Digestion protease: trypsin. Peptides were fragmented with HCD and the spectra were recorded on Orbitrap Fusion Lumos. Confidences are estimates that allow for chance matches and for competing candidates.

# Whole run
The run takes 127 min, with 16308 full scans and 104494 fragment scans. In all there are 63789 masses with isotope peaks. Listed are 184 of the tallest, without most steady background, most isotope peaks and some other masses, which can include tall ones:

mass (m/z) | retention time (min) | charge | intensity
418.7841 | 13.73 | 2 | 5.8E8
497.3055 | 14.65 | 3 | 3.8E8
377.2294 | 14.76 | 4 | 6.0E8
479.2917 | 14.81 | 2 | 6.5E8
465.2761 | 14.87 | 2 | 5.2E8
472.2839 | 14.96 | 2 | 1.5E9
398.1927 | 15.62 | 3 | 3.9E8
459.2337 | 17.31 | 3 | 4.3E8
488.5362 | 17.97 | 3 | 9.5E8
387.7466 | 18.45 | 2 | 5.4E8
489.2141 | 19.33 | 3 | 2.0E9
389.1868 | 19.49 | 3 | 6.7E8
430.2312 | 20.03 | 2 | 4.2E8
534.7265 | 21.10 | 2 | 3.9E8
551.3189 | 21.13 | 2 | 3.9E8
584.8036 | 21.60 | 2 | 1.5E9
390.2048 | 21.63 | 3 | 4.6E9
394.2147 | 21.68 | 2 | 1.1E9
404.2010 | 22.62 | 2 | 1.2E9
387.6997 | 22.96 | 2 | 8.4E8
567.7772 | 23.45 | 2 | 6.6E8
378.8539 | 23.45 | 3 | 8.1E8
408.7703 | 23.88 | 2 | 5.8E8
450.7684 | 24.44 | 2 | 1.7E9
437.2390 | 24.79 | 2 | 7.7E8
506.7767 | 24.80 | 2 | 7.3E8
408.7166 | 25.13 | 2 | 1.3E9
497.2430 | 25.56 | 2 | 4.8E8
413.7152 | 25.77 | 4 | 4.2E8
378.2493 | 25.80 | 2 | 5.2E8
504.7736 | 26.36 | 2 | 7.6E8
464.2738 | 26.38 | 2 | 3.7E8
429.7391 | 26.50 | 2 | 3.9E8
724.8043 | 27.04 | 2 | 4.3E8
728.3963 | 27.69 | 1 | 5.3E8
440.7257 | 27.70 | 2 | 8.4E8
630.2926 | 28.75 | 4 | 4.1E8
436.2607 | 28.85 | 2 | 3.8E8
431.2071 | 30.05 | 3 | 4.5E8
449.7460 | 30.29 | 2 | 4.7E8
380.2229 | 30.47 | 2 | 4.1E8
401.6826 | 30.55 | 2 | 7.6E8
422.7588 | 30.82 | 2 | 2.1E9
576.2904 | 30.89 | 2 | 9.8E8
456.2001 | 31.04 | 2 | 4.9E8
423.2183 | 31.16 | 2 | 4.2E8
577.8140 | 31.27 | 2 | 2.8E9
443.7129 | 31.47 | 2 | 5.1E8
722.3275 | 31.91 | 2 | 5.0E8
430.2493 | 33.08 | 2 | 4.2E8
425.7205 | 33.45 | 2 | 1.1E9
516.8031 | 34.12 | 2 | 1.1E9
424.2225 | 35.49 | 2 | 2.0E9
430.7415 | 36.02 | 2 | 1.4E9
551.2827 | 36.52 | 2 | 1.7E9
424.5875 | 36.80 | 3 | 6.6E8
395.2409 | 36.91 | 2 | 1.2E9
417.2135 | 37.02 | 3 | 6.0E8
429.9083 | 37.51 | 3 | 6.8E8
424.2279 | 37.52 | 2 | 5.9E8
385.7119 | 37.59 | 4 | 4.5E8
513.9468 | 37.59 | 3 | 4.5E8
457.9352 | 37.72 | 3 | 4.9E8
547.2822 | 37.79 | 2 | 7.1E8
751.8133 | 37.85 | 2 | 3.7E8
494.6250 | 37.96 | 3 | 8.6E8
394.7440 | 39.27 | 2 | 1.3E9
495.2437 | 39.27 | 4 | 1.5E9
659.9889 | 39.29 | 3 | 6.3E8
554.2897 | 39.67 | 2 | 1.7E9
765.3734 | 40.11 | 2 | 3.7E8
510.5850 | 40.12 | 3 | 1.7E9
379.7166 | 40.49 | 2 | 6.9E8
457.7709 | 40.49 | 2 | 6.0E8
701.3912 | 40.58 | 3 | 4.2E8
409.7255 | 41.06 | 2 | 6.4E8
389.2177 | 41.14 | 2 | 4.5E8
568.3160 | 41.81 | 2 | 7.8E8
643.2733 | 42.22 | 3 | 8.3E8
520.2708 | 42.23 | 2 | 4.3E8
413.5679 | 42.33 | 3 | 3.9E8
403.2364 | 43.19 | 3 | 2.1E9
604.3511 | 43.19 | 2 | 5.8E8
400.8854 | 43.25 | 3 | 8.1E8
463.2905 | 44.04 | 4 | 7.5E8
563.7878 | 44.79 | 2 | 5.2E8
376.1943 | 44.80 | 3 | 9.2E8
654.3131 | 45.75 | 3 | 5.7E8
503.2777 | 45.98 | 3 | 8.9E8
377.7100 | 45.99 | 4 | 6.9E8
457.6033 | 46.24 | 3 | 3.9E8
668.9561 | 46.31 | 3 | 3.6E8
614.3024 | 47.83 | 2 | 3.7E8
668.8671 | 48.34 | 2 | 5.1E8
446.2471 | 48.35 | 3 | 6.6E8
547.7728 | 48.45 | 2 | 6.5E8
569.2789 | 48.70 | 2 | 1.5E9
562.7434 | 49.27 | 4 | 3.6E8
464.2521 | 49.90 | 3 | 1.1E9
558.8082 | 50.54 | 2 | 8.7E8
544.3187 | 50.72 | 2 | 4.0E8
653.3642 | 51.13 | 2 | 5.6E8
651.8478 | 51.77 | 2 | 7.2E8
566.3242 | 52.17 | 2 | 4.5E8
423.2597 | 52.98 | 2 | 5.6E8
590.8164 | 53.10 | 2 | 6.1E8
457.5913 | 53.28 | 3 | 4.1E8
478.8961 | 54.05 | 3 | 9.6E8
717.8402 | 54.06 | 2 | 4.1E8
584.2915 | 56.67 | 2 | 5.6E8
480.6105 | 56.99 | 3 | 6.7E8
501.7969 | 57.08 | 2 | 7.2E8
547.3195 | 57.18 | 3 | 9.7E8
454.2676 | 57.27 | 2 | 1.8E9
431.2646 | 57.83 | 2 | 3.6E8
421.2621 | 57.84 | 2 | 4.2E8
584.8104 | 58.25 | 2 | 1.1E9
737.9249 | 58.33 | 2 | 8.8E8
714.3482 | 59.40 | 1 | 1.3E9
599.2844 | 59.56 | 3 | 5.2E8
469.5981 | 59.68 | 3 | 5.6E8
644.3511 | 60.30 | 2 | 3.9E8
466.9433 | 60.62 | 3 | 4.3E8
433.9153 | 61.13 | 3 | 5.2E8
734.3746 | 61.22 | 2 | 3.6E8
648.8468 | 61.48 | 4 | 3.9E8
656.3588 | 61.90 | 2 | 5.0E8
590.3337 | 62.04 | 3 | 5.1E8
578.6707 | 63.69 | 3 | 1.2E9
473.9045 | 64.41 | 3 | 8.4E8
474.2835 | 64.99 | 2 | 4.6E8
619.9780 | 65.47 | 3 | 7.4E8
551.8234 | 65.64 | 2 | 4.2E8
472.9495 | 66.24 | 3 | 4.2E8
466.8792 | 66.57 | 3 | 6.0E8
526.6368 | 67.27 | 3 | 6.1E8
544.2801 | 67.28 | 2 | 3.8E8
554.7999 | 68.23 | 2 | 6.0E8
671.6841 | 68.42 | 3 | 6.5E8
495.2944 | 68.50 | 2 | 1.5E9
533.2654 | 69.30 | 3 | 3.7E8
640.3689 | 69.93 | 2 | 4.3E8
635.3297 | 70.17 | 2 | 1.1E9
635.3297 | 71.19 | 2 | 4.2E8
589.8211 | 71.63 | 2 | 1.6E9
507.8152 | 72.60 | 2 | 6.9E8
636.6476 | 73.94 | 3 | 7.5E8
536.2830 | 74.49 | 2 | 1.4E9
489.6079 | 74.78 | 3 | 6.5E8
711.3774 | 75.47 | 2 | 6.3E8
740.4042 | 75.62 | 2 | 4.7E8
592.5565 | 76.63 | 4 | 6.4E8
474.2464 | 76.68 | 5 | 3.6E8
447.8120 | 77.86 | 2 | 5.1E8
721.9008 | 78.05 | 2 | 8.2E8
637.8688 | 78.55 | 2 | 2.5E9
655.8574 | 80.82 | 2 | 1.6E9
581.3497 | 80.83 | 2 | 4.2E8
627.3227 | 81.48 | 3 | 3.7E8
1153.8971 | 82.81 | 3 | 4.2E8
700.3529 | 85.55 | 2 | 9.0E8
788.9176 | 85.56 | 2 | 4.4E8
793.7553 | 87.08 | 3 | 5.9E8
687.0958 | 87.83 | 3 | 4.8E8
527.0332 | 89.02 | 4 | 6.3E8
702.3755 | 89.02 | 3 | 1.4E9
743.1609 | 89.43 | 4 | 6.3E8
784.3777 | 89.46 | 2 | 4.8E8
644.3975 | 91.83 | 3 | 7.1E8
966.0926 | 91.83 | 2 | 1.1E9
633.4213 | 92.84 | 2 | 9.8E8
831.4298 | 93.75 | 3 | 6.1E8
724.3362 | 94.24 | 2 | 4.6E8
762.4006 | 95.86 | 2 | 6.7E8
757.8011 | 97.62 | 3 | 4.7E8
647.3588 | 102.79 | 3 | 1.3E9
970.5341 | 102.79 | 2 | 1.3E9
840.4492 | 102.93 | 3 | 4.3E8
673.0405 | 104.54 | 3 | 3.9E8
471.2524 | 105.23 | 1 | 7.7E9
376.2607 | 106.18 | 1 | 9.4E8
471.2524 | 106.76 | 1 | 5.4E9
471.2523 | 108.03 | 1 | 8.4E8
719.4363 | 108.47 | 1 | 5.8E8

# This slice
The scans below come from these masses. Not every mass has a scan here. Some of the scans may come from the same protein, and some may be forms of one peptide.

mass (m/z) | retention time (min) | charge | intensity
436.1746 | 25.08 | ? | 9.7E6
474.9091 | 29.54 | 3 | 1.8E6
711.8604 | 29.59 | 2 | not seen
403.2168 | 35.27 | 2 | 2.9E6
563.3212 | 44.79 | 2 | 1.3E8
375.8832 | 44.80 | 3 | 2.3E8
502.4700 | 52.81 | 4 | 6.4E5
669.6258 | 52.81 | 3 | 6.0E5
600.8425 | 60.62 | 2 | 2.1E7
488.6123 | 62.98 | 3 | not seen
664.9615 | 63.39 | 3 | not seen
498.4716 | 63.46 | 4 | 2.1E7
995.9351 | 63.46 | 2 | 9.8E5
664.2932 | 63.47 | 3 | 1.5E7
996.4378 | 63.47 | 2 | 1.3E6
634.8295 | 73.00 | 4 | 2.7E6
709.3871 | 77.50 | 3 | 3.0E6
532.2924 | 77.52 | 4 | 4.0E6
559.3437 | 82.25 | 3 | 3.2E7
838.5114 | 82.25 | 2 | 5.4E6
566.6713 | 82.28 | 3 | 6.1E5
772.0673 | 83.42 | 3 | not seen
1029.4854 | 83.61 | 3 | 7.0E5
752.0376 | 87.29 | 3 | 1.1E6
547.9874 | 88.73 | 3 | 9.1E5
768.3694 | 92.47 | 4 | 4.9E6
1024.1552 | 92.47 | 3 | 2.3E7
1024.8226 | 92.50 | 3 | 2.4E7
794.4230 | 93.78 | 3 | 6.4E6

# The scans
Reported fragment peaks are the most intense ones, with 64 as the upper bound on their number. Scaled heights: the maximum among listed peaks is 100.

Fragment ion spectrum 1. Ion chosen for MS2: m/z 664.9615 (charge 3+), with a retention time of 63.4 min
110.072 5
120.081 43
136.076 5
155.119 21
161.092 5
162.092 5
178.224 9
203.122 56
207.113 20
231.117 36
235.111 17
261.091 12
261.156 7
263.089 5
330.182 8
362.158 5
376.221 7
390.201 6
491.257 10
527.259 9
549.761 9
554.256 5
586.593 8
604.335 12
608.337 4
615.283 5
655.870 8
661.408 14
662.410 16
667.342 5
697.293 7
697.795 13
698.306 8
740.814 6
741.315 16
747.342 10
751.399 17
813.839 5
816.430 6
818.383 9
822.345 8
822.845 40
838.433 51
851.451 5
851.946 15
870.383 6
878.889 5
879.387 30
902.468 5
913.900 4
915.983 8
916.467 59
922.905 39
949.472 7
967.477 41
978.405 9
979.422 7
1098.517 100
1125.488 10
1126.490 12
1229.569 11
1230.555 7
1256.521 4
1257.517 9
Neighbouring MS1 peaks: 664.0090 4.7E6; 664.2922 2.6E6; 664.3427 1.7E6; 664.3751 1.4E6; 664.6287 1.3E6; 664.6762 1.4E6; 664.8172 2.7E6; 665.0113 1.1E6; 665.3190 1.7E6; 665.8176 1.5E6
Interpreted peaks:
261.156 y3
390.201 y4
527.259 y5
747.342 y7
818.383 y8
978.405 y9
1125.488 y10
1256.521 y11
697.293 y12++
740.814 y13++
822.345 y14++
878.889 y15++
235.111 b2
813.839 y14-NH3++
870.383 y15-NH3++
913.900 y16-NH3++
330.182 b3-H2O
207.113 a2
110.072 immonium H
120.081 immonium F
136.076 immonium Y
697.795 y12++ M+1
741.315 y13++ M+1
822.845 y14++ M+1
879.387 y15++ M+1
1126.490 y10 M+1
1257.517 y11 M+1
Hits:
1. FSIYSHMFC(+57.02)AGYHEGGK as its M+2 isotope	0.99

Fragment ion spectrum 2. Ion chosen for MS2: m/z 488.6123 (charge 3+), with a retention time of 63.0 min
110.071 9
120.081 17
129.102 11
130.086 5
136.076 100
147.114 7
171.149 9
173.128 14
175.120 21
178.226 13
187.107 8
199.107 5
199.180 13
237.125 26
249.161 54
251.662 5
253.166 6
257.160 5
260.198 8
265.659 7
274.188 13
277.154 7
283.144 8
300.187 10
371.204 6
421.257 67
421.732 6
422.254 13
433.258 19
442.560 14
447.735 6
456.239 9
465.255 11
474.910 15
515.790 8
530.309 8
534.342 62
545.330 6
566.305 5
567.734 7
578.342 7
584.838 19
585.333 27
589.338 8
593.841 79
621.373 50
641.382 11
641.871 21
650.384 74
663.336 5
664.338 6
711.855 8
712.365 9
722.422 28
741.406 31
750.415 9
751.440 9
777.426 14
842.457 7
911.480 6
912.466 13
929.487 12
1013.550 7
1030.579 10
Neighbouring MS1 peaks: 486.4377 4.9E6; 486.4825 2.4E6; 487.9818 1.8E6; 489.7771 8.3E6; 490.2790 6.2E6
Interpreted peaks:
175.120 y1
274.188 y2
421.257 y3
534.342 y4
621.373 y5
722.422 y6
1030.579 y9
515.790 y9++
593.841 y10++
650.384 y11++
277.154 b2
433.258 b3
530.309 b4
265.659 b4++
741.406 b6
371.204 b6++
842.457 b7
421.732 b7++
929.487 b8
257.160 y2-NH3
1013.550 y9-NH3
584.838 y10-H2O++
585.333 y10-NH3++
641.382 y11-H2O++
641.871 y11-NH3++
911.480 b8-H2O
912.466 b8-NH3
456.239 b8-H2O++
249.161 a2
120.081 immonium F
136.076 immonium Y
Hits:
1. YLRPPNTSLFVR as its M+1 isotope	0.90

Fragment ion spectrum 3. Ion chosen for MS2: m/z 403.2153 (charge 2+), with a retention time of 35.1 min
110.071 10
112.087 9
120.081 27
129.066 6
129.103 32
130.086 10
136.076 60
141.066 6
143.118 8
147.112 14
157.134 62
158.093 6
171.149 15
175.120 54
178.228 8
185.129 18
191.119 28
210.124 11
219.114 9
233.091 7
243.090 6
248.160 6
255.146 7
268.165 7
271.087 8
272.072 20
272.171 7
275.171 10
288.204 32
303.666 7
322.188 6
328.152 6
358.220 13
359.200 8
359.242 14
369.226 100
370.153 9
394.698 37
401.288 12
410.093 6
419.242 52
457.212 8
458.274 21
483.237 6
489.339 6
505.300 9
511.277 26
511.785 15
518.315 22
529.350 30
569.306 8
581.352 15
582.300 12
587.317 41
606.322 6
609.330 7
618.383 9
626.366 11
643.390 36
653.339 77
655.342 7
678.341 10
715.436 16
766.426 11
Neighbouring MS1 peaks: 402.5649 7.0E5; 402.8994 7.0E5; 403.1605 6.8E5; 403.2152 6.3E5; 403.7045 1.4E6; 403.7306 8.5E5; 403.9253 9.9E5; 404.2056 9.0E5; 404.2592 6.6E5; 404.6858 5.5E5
Interpreted peaks:
175.120 y1
272.171 y2
458.274 y4
587.317 y5
219.114 b2
158.093 y1-NH3
255.146 y2-NH3
569.306 y5-H2O
191.119 a2
394.698 p-NH3++
112.087 immonium R-NH3
120.081 immonium F
Hits:
1. AFEVSPR	0.95

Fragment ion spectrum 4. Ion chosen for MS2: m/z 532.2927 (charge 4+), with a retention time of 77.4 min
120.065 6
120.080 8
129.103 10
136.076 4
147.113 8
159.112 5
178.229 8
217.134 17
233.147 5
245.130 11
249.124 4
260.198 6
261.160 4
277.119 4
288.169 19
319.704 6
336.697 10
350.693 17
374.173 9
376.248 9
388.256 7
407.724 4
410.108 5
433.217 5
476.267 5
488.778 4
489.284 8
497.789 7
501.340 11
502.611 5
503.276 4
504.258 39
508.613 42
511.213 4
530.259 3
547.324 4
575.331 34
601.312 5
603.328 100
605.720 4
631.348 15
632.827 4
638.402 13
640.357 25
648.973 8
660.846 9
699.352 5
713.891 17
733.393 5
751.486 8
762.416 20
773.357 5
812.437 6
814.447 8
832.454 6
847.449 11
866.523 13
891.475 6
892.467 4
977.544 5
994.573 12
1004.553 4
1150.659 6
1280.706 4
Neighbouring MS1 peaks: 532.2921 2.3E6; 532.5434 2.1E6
Interpreted peaks:
147.113 y1
260.198 y2
388.256 y3
501.340 y4
638.402 y5
319.704 y5++
751.486 y6
376.248 y6++
994.573 y8
497.789 y8++
547.324 y9++
1150.659 y10
640.357 y11++
713.891 y12++
476.267 y12+++
762.416 y13++
508.613 y13+++
433.217 b3
504.258 b4
603.328 b5
350.693 b6++
847.449 b7
129.103 y1-H2O
977.544 y8-NH3
631.348 y11-H2O++
575.331 a5
217.134 int. PF-CO
245.130 int. PF
249.124 int. FE-CO
277.119 int. FE
374.173 int. PFE
120.080 immonium F
Hits:
1. FREAVPFEGVQDLHIQIK	0.99

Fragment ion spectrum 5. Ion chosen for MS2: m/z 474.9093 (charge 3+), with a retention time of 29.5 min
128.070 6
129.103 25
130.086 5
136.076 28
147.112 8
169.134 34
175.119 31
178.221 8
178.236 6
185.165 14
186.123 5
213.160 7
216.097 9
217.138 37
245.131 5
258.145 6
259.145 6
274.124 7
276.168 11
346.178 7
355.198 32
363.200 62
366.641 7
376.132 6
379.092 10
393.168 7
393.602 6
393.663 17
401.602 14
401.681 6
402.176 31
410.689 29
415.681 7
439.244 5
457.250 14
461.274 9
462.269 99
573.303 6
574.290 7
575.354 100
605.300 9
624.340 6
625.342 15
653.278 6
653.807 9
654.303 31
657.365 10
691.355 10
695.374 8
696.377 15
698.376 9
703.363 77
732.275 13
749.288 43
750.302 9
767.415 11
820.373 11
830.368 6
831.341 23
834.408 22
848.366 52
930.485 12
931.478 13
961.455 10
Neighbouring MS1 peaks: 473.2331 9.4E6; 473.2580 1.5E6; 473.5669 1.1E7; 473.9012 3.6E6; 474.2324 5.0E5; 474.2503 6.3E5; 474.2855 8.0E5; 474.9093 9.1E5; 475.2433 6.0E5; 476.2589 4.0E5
Interpreted peaks:
175.119 y1
276.168 y2
363.200 y3
462.269 y4
575.354 y5
848.366 b9
961.455 b10
259.145 y2-NH3
346.178 y3-NH3
732.275 b8-NH3
366.641 b8-NH3++
830.368 b9-H2O
831.341 b9-NH3
415.681 b9-H2O++
820.373 a9
185.165 int. VI-CO
213.160 int. VI
Hits:
1. GNGPHDNGVIVSTR	0.90

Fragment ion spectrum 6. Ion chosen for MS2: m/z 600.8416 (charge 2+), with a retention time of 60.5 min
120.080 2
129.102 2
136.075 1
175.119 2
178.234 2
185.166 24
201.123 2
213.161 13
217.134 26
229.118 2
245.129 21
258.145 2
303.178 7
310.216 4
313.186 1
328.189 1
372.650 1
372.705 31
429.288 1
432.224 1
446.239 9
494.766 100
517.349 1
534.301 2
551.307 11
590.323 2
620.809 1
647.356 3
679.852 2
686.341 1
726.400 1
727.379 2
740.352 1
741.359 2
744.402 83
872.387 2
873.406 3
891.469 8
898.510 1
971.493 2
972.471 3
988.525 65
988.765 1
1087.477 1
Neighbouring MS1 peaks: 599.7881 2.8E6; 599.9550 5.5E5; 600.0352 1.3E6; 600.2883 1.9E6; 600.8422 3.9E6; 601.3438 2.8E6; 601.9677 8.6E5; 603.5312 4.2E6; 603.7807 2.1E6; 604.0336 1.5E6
Interpreted peaks:
175.119 y1
303.178 y2
432.224 y3
647.356 y5
744.402 y6
372.705 y6++
891.469 y7
446.239 y7++
988.525 y8
494.766 y8++
551.307 y9++
213.161 b2
310.216 b3
898.510 b8
726.400 y6-H2O
727.379 y6-NH3
971.493 y8-NH3
185.166 a2
217.134 int. PF-CO
245.129 int. PF
258.145 int. KE
313.186 int. PSK
120.080 immonium F
Hits:
1. VLPFPSKEQR	0.99

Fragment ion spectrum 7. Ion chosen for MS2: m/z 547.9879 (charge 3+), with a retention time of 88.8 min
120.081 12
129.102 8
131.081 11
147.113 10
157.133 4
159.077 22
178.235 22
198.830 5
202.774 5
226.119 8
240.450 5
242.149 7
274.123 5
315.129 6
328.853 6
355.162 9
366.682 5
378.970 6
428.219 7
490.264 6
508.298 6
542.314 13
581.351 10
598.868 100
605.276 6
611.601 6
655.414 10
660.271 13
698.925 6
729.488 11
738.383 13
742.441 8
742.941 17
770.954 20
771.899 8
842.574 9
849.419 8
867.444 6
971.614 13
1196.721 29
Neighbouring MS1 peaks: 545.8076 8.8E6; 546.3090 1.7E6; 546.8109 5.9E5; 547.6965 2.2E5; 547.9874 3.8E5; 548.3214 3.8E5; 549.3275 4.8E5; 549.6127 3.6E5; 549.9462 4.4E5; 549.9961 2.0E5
Interpreted peaks:
147.113 y1
729.488 y6
842.574 y7
971.614 y8
1196.721 y10
598.868 y10++
655.414 y11++
698.925 y12++
742.441 y13++
770.954 y14++
159.077 b2
129.102 y1-H2O
315.129 b4-H2O
428.219 b5-H2O
131.081 a2
542.314 p-NH3+++
226.119 int. PQ
355.162 int. PQE
Hits:
1. TGSSIPQELLDKLIK	0.99

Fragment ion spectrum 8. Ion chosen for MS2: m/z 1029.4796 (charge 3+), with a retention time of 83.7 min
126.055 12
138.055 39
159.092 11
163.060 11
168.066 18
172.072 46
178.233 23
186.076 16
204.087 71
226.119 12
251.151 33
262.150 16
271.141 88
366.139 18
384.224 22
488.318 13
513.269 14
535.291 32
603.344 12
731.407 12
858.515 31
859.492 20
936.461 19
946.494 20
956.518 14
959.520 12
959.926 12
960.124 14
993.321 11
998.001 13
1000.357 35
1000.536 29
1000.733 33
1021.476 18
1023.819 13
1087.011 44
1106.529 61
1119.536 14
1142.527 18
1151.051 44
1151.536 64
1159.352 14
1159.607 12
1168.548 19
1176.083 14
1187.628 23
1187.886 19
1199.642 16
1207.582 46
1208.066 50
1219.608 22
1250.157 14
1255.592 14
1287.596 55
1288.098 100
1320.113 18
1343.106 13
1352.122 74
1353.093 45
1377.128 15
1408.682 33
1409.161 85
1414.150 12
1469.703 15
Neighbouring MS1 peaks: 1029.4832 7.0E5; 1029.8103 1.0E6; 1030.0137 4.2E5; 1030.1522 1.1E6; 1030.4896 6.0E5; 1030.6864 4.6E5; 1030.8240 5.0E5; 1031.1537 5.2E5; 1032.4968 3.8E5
Interpreted peaks:
262.150 y2
488.318 y4
603.344 y5
731.407 y6
946.494 y8
1106.529 y9
1219.608 y10
1469.703 y12
936.461 y15++
1087.011 y18++
1151.051 y19++
1207.582 y20++
1287.596 y21++
1352.122 y22++
172.072 b2
271.141 b3
384.224 b4
513.269 b5
1142.527 y19-NH3++
1255.592 y21-CH4SO++
1320.113 y22-CH4SO++
1343.106 y22-H2O++
1023.819 p-NH3+++
1288.098 y21++ M+1
Hits:
1. GNVLEC(+57.02)LQDGERVM(+15.99)SYIC(+57.02)SQQDILSR	0.90

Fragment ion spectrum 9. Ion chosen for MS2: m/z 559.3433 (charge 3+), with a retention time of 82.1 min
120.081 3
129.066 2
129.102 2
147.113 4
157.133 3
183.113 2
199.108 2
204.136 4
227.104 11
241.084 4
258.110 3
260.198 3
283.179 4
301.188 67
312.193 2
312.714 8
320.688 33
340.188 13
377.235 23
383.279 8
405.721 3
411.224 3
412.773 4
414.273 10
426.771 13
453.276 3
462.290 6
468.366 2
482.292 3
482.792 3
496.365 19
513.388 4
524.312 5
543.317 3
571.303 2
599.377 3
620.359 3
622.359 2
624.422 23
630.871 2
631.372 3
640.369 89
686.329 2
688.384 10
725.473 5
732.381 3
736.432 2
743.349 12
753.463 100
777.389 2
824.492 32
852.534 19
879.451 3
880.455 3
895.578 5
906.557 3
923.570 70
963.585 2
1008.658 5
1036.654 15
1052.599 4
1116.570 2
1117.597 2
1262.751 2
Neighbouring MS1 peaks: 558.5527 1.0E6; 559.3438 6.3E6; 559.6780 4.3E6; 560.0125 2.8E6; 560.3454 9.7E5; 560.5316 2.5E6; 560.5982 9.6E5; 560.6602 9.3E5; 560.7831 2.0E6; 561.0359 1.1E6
Interpreted peaks:
147.113 y1
204.136 y2
301.188 y3
414.273 y4
543.317 y5
640.369 y6
320.688 y6++
824.492 y8
1052.599 y10
383.279 b3
496.365 b4
624.422 b5
312.714 b5++
753.463 b6
377.235 b6++
852.534 b7
426.771 b7++
923.570 b8
462.290 b8++
1036.654 b9
1262.751 b11
129.102 y1-H2O
283.179 y3-H2O
622.359 y6-H2O
736.432 b6-NH3
468.366 a4
725.473 a6
895.578 a8
1008.658 a9
199.108 int. PE-CO
227.104 int. PE
258.110 int. QE
340.188 int. LPE
411.224 int. ALPE
453.276 int. LPEI
Hits:
1. RLLLQEVALPEIPGK	0.99
Apparently also in the isolation window: IRWDDGLDQYRLTPLELK, 4+, precursor 558.55. Ions: y2 260.198, b4 571.303, y5 599.377, b5 686.329, b6 743.349

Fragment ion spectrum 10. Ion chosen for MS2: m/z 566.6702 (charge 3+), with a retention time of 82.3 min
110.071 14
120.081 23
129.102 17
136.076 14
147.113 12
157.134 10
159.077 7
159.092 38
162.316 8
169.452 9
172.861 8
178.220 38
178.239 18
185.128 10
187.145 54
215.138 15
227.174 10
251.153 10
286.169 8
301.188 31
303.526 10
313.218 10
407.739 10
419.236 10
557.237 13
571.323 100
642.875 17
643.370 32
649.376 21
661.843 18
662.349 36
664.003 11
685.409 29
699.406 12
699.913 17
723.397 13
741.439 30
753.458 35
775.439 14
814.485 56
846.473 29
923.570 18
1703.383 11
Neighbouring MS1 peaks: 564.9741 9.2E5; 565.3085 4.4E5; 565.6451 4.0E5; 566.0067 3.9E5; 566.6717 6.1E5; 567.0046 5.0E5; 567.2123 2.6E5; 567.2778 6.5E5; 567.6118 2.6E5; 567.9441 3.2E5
Compared with scan 9, the neutral mass is about 21.98 Da heavier. Recurring here: that scan's b6, b8, y1 and y3. Shifted by that mass: that scan's y6 to 662.349, y8 to 846.473.
Interpreted peaks:
147.113 y1
301.188 y3
662.349 y6
775.439 y7
846.473 y8
753.458 b6
923.570 b8
642.875 b11++
699.406 b12++
129.102 y1-H2O
699.913 b12++ M+1
Hits:
1. RLLLQEVALPEIPGK and a sodium ion in place of a proton (+21.982 Da), position not fixed by the fragments	0.90

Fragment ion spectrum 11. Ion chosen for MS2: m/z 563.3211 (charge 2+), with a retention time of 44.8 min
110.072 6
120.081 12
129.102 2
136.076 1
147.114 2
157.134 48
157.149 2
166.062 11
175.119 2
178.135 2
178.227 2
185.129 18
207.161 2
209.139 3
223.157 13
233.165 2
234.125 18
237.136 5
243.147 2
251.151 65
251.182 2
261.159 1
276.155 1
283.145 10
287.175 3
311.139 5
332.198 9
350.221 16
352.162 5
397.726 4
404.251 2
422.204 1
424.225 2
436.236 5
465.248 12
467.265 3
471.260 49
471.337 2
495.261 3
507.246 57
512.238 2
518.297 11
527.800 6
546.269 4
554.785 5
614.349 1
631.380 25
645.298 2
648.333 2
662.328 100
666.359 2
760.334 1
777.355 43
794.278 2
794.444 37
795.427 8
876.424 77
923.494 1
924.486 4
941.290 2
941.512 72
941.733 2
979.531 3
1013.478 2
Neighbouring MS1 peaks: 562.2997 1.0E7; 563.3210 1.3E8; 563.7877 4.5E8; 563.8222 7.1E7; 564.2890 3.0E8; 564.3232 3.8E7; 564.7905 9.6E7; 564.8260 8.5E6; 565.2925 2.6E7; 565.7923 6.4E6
Interpreted peaks:
147.114 y1
276.155 y2
404.251 y3
518.297 y4
631.380 y5
794.444 y6
397.726 y6++
941.512 y7
471.260 y7++
527.800 y8++
185.129 b2
332.198 b3
495.261 b4
979.531 b8
129.102 y1-H2O
614.349 y5-NH3
923.494 y7-H2O
924.486 y7-NH3
157.134 a2
467.265 a4
424.225 int. IFY
120.081 immonium F
136.076 immonium Y
Hits:
1. AIFYINKEK	0.99
Apparently also in the isolation window: LHVDPENFR, 2+, precursor 563.79. Ions: y1 175.119, b2 251.151, b3 350.221, y3 436.236, b4 465.248, y5 662.328, y6 777.355, y7 876.424, y8 1013.478

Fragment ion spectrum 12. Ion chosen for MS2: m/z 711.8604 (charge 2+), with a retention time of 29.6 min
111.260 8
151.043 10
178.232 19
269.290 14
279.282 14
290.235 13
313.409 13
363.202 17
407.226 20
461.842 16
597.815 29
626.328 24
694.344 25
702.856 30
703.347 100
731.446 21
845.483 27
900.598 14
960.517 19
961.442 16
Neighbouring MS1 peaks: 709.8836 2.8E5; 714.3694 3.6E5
Interpreted peaks:
363.202 y3
731.446 y7
845.483 y8
960.517 y9
597.815 y11++
626.328 y12++
961.442 b10
702.856 p-H2O++
703.347 p-NH3++
Hits:
1. GNGPHDNGVIVSTR	0.99

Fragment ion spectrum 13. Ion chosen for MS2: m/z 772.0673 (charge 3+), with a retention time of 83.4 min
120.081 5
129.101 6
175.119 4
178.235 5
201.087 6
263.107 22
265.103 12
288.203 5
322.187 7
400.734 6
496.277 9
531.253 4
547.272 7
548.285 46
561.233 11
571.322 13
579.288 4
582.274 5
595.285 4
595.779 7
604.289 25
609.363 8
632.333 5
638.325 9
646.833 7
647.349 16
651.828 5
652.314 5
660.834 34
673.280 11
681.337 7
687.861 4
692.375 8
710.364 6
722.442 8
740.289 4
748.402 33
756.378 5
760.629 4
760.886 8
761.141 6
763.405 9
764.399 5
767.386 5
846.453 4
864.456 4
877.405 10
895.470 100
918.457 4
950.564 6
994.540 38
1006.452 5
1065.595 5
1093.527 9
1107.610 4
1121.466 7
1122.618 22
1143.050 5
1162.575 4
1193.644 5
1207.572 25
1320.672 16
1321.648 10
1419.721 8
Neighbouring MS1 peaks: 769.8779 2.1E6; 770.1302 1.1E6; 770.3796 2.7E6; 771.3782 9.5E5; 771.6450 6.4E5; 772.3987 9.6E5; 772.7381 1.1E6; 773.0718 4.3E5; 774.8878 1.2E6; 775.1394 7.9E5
Interpreted peaks:
175.119 y1
322.187 y2
548.285 y4
647.349 y5
748.402 y6
895.470 y7
994.540 y8
1107.610 y9
201.087 b2
579.288 b5
692.375 b6
763.405 b7
864.456 b8
1093.527 b10
547.272 b10++
1207.572 b11
604.289 b11++
1320.672 b12
660.834 b12++
1419.721 b13
710.364 b13++
531.253 y4-NH3
767.386 y13-H2O++
846.453 b8-H2O
595.285 b11-H2O++
595.779 b11-NH3++
651.828 b12-H2O++
652.314 b12-NH3++
120.081 immonium F
Hits:
1. AELQHIATNDNLVFTVPEFR	0.99

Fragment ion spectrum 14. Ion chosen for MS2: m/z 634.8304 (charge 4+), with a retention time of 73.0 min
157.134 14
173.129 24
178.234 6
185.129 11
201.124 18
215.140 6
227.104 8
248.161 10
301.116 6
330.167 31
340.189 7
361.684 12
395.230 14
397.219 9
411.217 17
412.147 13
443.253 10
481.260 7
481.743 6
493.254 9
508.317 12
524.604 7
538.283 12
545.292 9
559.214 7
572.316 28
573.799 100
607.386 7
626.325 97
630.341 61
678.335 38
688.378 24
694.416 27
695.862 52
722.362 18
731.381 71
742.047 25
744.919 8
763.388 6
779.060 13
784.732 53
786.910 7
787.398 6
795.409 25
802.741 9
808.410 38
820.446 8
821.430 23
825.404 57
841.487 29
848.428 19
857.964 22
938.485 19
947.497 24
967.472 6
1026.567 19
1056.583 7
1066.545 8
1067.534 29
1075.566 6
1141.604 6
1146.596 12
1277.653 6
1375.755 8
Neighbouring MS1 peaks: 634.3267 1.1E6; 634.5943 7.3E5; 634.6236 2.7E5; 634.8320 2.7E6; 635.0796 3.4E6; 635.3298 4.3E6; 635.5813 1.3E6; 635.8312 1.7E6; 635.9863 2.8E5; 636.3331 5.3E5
Interpreted peaks:
481.260 y8++
545.292 y9++
630.341 y11++
731.381 y13++
795.409 y14++
742.047 y19+++
784.732 y20+++
808.410 y21+++
185.129 b2
848.428 b7
947.497 b8
1075.566 b9
538.283 b9++
1146.596 b10
573.799 b10++
695.862 b12++
157.134 a2
Hits:
1. LAQYRSEVQAMLGQSTEELRAR	0.99
Apparently also in the isolation window: QDGQFSVLFTK, 2+, precursor 635.33. Ions: y2 248.161, b3 301.116, y3 395.230, y4 508.317, y5 607.386, y6 694.416, y7 841.487, y9 1026.567

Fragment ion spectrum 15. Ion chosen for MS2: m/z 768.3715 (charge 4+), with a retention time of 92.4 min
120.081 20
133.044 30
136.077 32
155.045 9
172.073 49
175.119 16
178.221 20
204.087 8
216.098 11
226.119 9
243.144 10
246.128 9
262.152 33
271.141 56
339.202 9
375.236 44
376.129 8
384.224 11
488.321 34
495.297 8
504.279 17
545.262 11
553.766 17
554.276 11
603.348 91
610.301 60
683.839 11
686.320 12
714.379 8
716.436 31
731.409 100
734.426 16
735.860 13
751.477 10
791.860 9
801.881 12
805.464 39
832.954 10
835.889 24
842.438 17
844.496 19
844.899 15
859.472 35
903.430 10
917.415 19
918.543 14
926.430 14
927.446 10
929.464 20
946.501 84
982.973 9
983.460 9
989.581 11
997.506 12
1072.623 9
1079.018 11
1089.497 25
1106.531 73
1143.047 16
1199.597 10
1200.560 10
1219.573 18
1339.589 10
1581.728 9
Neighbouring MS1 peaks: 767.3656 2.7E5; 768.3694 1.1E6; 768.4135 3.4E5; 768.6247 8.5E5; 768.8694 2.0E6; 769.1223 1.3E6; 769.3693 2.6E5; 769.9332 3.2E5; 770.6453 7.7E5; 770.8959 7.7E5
Against scan 8, this peptide measures about 15.96 Da lighter. The peaks in common include that scan's b3, b4, y2, y4, y5, y6, y8 and y9. Shifted by that mass, divided by the ion's charge: that scan's y18++ to 1079.018, y19++ to 1143.047, y20++ to 1199.597.
Interpreted peaks:
175.119 y1
262.152 y2
375.236 y3
488.321 y4
603.348 y5
731.409 y6
859.472 y7
946.501 y8
1106.531 y9
553.766 y9++
610.301 y10++
1079.018 y18++
1143.047 y19++
1199.597 y20++
172.073 b2
271.141 b3
384.224 b4
686.320 b12++
735.860 b13++
844.899 b15++
926.430 b16++
982.973 b17++
714.379 y6-NH3
842.438 y7-NH3
929.464 y8-NH3
1089.497 y9-NH3
545.262 y9-NH3++
791.860 y13-H2O++
155.045 b2-NH3
835.889 b15-H2O++
917.415 b16-H2O++
1339.589 b23-H2O++
243.144 a3
216.098 int. SQ
376.129 int. C(+57.02)SQ
133.044 immonium C(cam)
136.077 immonium Y
Hits:
1. GNVLEC(+57.02)LQDGERVMSYIC(+57.02)SQQDILSR	0.99

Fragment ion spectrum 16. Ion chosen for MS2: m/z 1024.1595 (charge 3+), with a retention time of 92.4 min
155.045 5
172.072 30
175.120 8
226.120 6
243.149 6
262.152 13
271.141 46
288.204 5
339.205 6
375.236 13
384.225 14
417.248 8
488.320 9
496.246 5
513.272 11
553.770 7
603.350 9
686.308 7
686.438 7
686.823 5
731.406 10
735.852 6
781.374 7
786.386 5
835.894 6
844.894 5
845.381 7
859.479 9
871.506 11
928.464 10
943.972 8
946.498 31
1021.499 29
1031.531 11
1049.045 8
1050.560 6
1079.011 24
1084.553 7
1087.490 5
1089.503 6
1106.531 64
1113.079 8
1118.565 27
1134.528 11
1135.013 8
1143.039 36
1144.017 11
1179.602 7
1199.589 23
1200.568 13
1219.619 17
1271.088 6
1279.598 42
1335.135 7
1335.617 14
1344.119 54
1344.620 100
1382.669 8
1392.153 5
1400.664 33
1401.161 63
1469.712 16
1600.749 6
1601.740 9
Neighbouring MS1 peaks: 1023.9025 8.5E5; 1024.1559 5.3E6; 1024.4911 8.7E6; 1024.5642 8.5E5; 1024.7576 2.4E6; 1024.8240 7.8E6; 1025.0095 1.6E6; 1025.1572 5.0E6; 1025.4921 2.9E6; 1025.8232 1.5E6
The same neutral mass as scan 15, in a different charge state and at about the same time. The peaks in common include scan 15's y5, y6, y8, y9, y9++, y18++, y19++ and y20++.
Interpreted peaks:
175.120 y1
262.152 y2
375.236 y3
488.320 y4
603.350 y5
731.406 y6
946.498 y8
1106.531 y9
553.770 y9++
1219.619 y10
1382.669 y11
1469.712 y12
1600.749 y13
928.464 y15++
1021.499 y17++
1079.011 y18++
1143.039 y19++
1199.589 y20++
1279.598 y21++
1344.119 y22++
1400.664 y23++
172.072 b2
271.141 b3
384.225 b4
513.272 b5
786.386 b7
735.852 b13++
1601.740 b14
844.894 b15++
1089.503 y9-NH3
1134.528 y19-NH3++
1271.088 y21-NH3++
1335.617 y22-NH3++
1392.153 y23-NH3++
155.045 b2-NH3
496.246 b5-NH3
835.894 b15-H2O++
243.149 a3
1344.620 y22++ M+1
1401.161 y23++ M+1
Hits:
1. GNVLEC(+57.02)LQDGERVMSYIC(+57.02)SQQDILSR	0.99

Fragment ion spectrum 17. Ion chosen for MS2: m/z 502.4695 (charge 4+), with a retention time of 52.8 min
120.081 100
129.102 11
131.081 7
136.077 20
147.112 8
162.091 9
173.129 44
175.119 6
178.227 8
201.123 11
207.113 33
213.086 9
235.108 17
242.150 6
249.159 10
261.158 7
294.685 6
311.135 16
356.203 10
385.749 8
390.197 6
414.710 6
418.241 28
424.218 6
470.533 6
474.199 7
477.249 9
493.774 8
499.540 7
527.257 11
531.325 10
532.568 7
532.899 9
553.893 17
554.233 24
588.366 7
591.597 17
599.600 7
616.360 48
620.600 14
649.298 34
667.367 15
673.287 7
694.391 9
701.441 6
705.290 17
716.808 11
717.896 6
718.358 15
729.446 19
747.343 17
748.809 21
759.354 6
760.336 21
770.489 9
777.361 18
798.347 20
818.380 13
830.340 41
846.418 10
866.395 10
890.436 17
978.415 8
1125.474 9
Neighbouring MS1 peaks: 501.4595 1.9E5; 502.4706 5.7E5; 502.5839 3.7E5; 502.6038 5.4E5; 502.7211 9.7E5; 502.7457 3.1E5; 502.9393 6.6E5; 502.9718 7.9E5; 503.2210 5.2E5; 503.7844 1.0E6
Interpreted peaks:
147.112 y1
261.158 y3
131.081 y3++
390.197 y4
527.257 y5
747.343 y7
818.380 y8
978.415 y9
1125.474 y10
705.290 y12++
470.533 y12+++
748.809 y13++
499.540 y13+++
830.340 y14++
553.893 y14+++
591.597 y15+++
620.600 y16+++
235.108 b2
129.102 y1-H2O
673.287 y6-NH3
554.233 y10-H2O++
716.808 y13-CH4SO++
207.113 a2
173.129 int. SI-CO
201.123 int. SI
120.081 immonium F
136.077 immonium Y
Hits:
1. FSIYSHM(+15.99)FC(+57.02)AGYHEGGK	0.99
Apparently also in the isolation window: RAQFILQGDAC(+57.02)VK, 3+, precursor 502.60. Ions: b3 356.203, y4 477.249, b5 616.360, y6 649.298, b6 729.446, y7 777.361, y8 890.436

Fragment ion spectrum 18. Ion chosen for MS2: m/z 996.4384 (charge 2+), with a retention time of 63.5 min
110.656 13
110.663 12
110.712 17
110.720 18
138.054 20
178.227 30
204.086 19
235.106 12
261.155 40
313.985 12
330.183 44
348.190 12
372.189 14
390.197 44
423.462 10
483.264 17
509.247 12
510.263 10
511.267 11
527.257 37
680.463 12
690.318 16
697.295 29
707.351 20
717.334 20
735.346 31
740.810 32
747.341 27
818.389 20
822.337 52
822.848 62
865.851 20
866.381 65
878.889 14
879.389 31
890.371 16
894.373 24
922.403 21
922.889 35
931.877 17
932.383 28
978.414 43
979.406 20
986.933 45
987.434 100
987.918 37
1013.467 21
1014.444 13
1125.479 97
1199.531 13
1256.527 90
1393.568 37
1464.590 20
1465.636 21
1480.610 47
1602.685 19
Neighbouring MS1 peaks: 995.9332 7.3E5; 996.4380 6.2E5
Interpreted peaks:
261.155 y3
390.197 y4
527.257 y5
690.318 y6
747.341 y7
818.389 y8
978.414 y9
1125.479 y10
1256.527 y11
1393.568 y12
697.295 y12++
1480.610 y13
740.810 y13++
822.337 y14++
878.889 y15++
922.403 y16++
235.106 b2
348.190 b3
735.346 b6
866.381 b7
1013.467 b8
1464.590 b12
865.851 b14++
894.373 b15++
922.889 b16++
372.189 y4-H2O
509.247 y5-H2O
330.183 b3-H2O
717.334 b6-H2O
707.351 a6
986.933 p-H2O++
987.434 p-NH3++
879.389 y15++ M+1
Hits:
1. FSIYSHMFC(+57.02)AGYHEGGK as its M+1 isotope	0.99

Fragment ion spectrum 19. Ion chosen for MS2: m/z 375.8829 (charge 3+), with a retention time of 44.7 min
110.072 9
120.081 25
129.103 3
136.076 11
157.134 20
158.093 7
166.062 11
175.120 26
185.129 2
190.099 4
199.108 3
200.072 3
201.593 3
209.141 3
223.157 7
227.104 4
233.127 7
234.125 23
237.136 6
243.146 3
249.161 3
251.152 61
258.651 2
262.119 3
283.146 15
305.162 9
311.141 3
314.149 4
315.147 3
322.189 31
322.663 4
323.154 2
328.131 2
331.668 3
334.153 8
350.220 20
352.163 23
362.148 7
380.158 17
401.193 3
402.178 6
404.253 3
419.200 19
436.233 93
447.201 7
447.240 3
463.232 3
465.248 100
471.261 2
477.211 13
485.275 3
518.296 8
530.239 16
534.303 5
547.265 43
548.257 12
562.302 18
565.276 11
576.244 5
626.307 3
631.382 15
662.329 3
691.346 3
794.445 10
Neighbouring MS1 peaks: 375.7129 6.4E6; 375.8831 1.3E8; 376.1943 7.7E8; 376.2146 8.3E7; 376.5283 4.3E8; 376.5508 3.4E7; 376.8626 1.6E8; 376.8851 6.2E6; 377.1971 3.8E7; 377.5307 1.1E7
Same neutral mass as scan 11, at another charge and at about the same time. The peaks in common include that scan's b2, y3, y4, y5, y6 and y7++.
Interpreted peaks:
404.253 y3
518.296 y4
631.382 y5
794.445 y6
471.261 y7++
185.129 b2
129.103 y1-H2O
157.134 a2
120.081 immonium F
136.076 immonium Y
Hits:
1. AIFYINKEK	0.90
Apparently also in the isolation window: LHVDPENFR, 3+, precursor 376.19. Ions: y1 175.120, b2 251.152, y2 322.189, b3 350.220, y3 436.233, b4 465.248, b5 562.302, y4 565.276, y5 662.329, b6 691.346

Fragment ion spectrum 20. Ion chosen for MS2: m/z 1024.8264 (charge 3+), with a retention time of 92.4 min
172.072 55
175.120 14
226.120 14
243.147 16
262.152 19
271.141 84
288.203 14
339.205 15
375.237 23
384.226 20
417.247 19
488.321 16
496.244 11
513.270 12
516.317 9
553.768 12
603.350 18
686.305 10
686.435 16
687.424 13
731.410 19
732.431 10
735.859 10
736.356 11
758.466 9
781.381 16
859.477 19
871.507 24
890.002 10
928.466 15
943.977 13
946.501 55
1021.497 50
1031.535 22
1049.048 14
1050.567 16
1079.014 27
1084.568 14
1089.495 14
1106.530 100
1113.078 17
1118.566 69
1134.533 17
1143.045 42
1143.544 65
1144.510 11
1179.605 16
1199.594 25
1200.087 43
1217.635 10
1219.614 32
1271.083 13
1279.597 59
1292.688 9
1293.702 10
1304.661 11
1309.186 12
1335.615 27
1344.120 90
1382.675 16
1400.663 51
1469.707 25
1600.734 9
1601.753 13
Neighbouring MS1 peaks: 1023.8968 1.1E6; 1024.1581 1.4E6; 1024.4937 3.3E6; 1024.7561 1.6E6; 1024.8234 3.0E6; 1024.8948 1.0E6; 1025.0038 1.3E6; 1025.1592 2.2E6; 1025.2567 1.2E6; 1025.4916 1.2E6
Interpreted peaks:
175.120 y1
262.152 y2
375.237 y3
488.321 y4
603.350 y5
731.410 y6
946.501 y8
1106.530 y9
553.768 y9++
1219.614 y10
1382.675 y11
1469.707 y12
928.466 y15++
1021.497 y17++
1079.014 y18++
1143.045 y19++
1199.594 y20++
1279.597 y21++
1344.120 y22++
1400.663 y23++
172.072 b2
271.141 b3
384.226 b4
513.270 b5
735.859 b13++
1601.753 b14
1089.495 y9-NH3
1134.533 y19-NH3++
1271.083 y21-NH3++
1335.615 y22-NH3++
496.244 b5-NH3
243.147 a3
736.356 b13++ M+1
1143.544 y19++ M+1
1200.087 y20++ M+1
Hits:
1. GNVLEC(+57.02)LQDGERVMSYIC(+57.02)SQQDILSR as its M+2 isotope	0.99

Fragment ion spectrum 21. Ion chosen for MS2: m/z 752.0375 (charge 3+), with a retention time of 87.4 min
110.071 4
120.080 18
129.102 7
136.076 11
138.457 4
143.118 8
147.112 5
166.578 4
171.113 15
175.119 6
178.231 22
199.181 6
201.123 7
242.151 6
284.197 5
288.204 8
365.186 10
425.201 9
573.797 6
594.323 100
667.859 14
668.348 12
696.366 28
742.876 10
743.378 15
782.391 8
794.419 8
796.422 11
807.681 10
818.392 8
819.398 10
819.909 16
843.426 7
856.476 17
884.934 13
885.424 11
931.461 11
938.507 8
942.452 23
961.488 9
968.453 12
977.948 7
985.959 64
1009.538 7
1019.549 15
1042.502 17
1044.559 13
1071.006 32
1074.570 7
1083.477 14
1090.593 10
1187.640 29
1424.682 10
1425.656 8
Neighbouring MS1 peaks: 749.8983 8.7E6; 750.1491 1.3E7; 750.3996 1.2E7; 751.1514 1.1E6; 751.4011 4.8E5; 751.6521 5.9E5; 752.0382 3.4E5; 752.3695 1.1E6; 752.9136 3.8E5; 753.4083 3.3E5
Interpreted peaks:
147.112 y1
365.186 y3
668.348 y6
1009.538 y9
573.797 y10++
1424.682 y12
819.398 y14++
884.934 y15++
942.452 y16++
985.959 y17++
1042.502 y18++
1071.006 y19++
171.113 b2
284.197 b3
129.102 y1-H2O
143.118 a2
110.071 immonium H
120.080 immonium F
136.076 immonium Y
Hits:
1. LGLSDMNVYDHELVFGVSMK	0.99

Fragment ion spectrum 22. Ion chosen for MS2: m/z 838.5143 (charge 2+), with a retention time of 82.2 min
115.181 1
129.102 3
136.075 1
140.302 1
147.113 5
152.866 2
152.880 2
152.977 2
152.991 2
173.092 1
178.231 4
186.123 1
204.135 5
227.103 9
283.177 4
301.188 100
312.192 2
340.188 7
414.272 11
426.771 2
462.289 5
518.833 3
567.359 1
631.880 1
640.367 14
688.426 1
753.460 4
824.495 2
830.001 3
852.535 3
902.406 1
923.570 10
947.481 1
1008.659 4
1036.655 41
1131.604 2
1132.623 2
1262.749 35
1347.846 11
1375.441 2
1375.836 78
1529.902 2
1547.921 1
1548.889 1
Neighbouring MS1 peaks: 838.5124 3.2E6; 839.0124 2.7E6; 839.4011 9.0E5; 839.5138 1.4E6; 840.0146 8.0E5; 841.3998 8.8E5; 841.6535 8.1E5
The same neutral mass as scan 9, in a different charge state and at about the same time. The peaks in common include that scan's b9, b11, y1, y2, y3, y4, y6 and y8.
Interpreted peaks:
147.113 y1
204.135 y2
301.188 y3
414.272 y4
640.367 y6
824.495 y8
753.460 b6
852.535 b7
426.771 b7++
923.570 b8
462.289 b8++
1036.655 b9
518.833 b9++
567.359 b10++
1262.749 b11
631.880 b11++
1375.836 b12
688.426 b12++
1529.902 b14
129.102 y1-H2O
186.123 y2-H2O
283.177 y3-H2O
1008.659 a9
1347.846 a12
830.001 p-NH3++
227.103 int. PE
340.188 int. LPE
Hits:
1. RLLLQEVALPEIPGK	0.99

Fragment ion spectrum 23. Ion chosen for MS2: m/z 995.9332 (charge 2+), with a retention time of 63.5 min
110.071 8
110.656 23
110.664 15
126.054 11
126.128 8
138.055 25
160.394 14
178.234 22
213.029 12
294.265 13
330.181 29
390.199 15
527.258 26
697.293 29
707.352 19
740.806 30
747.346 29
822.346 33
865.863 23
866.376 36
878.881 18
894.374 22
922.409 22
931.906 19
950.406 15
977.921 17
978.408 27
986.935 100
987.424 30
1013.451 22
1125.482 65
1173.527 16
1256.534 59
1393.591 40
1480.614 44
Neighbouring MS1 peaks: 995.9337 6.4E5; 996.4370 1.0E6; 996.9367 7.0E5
Against scan 17, this peptide measures about 16.00 Da lighter. Shared peaks include scan 17's y4, y5, y7, y9 and y10. Shifted by that mass, divided by the ion's charge: that scan's y12++ to 697.293, y13++ to 740.806, y14++ to 822.346.
Interpreted peaks:
390.199 y4
527.258 y5
747.346 y7
978.408 y9
1125.482 y10
1256.534 y11
1393.591 y12
697.293 y12++
1480.614 y13
740.806 y13++
822.346 y14++
878.881 y15++
922.409 y16++
866.376 b7
1013.451 b8
865.863 b14++
894.374 b15++
330.181 b3-H2O
986.935 p-H2O++
987.424 p-NH3++
110.071 immonium H
Hits:
1. FSIYSHMFC(+57.02)AGYHEGGK	0.99

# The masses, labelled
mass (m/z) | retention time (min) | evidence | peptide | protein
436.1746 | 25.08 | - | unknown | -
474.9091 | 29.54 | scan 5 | GNGPHDNGVIVSTR | -
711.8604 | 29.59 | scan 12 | GNGPHDNGVIVSTR | -
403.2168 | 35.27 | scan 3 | AFEVSPR | -
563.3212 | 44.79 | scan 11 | AIFYINKEK | -
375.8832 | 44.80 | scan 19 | AIFYINKEK | -
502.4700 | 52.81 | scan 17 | FSIYSHM(+15.99)FC(+57.02)AGYHEGGK | -
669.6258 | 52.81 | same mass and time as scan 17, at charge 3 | FSIYSHM(+15.99)FC(+57.02)AGYHEGGK | -
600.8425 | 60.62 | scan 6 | VLPFPSKEQR | -
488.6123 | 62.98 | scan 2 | YLRPPNTSLFVR as its M+1 isotope | Srsf10
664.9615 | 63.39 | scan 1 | FSIYSHMFC(+57.02)AGYHEGGK as its M+2 isotope | -
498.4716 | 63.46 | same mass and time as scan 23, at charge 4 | FSIYSHMFC(+57.02)AGYHEGGK | -
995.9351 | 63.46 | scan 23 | FSIYSHMFC(+57.02)AGYHEGGK | -
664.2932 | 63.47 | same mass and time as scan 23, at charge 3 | FSIYSHMFC(+57.02)AGYHEGGK | -
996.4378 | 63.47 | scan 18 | FSIYSHMFC(+57.02)AGYHEGGK as its M+1 isotope | -
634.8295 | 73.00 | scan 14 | LAQYRSEVQAMLGQSTEELRAR | -
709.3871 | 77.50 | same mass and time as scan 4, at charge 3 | FREAVPFEGVQDLHIQIK | -
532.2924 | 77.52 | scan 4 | FREAVPFEGVQDLHIQIK | -
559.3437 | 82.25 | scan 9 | RLLLQEVALPEIPGK | -
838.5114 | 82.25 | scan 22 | RLLLQEVALPEIPGK | -
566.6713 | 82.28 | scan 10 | RLLLQEVALPEIPGK with a sodium ion in place of a proton (+21.982 Da) (unlocalised) | -
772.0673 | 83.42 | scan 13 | AELQHIATNDNLVFTVPEFR | -
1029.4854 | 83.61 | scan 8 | GNVLEC(+57.02)LQDGERVM(+15.99)SYIC(+57.02)SQQDILSR | -
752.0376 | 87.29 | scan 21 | LGLSDMNVYDHELVFGVSMK | -
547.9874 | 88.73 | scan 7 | TGSSIPQELLDKLIK | -
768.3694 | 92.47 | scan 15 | GNVLEC(+57.02)LQDGERVMSYIC(+57.02)SQQDILSR | -
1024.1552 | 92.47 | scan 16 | GNVLEC(+57.02)LQDGERVMSYIC(+57.02)SQQDILSR | -
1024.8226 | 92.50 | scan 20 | GNVLEC(+57.02)LQDGERVMSYIC(+57.02)SQQDILSR as its M+2 isotope | -
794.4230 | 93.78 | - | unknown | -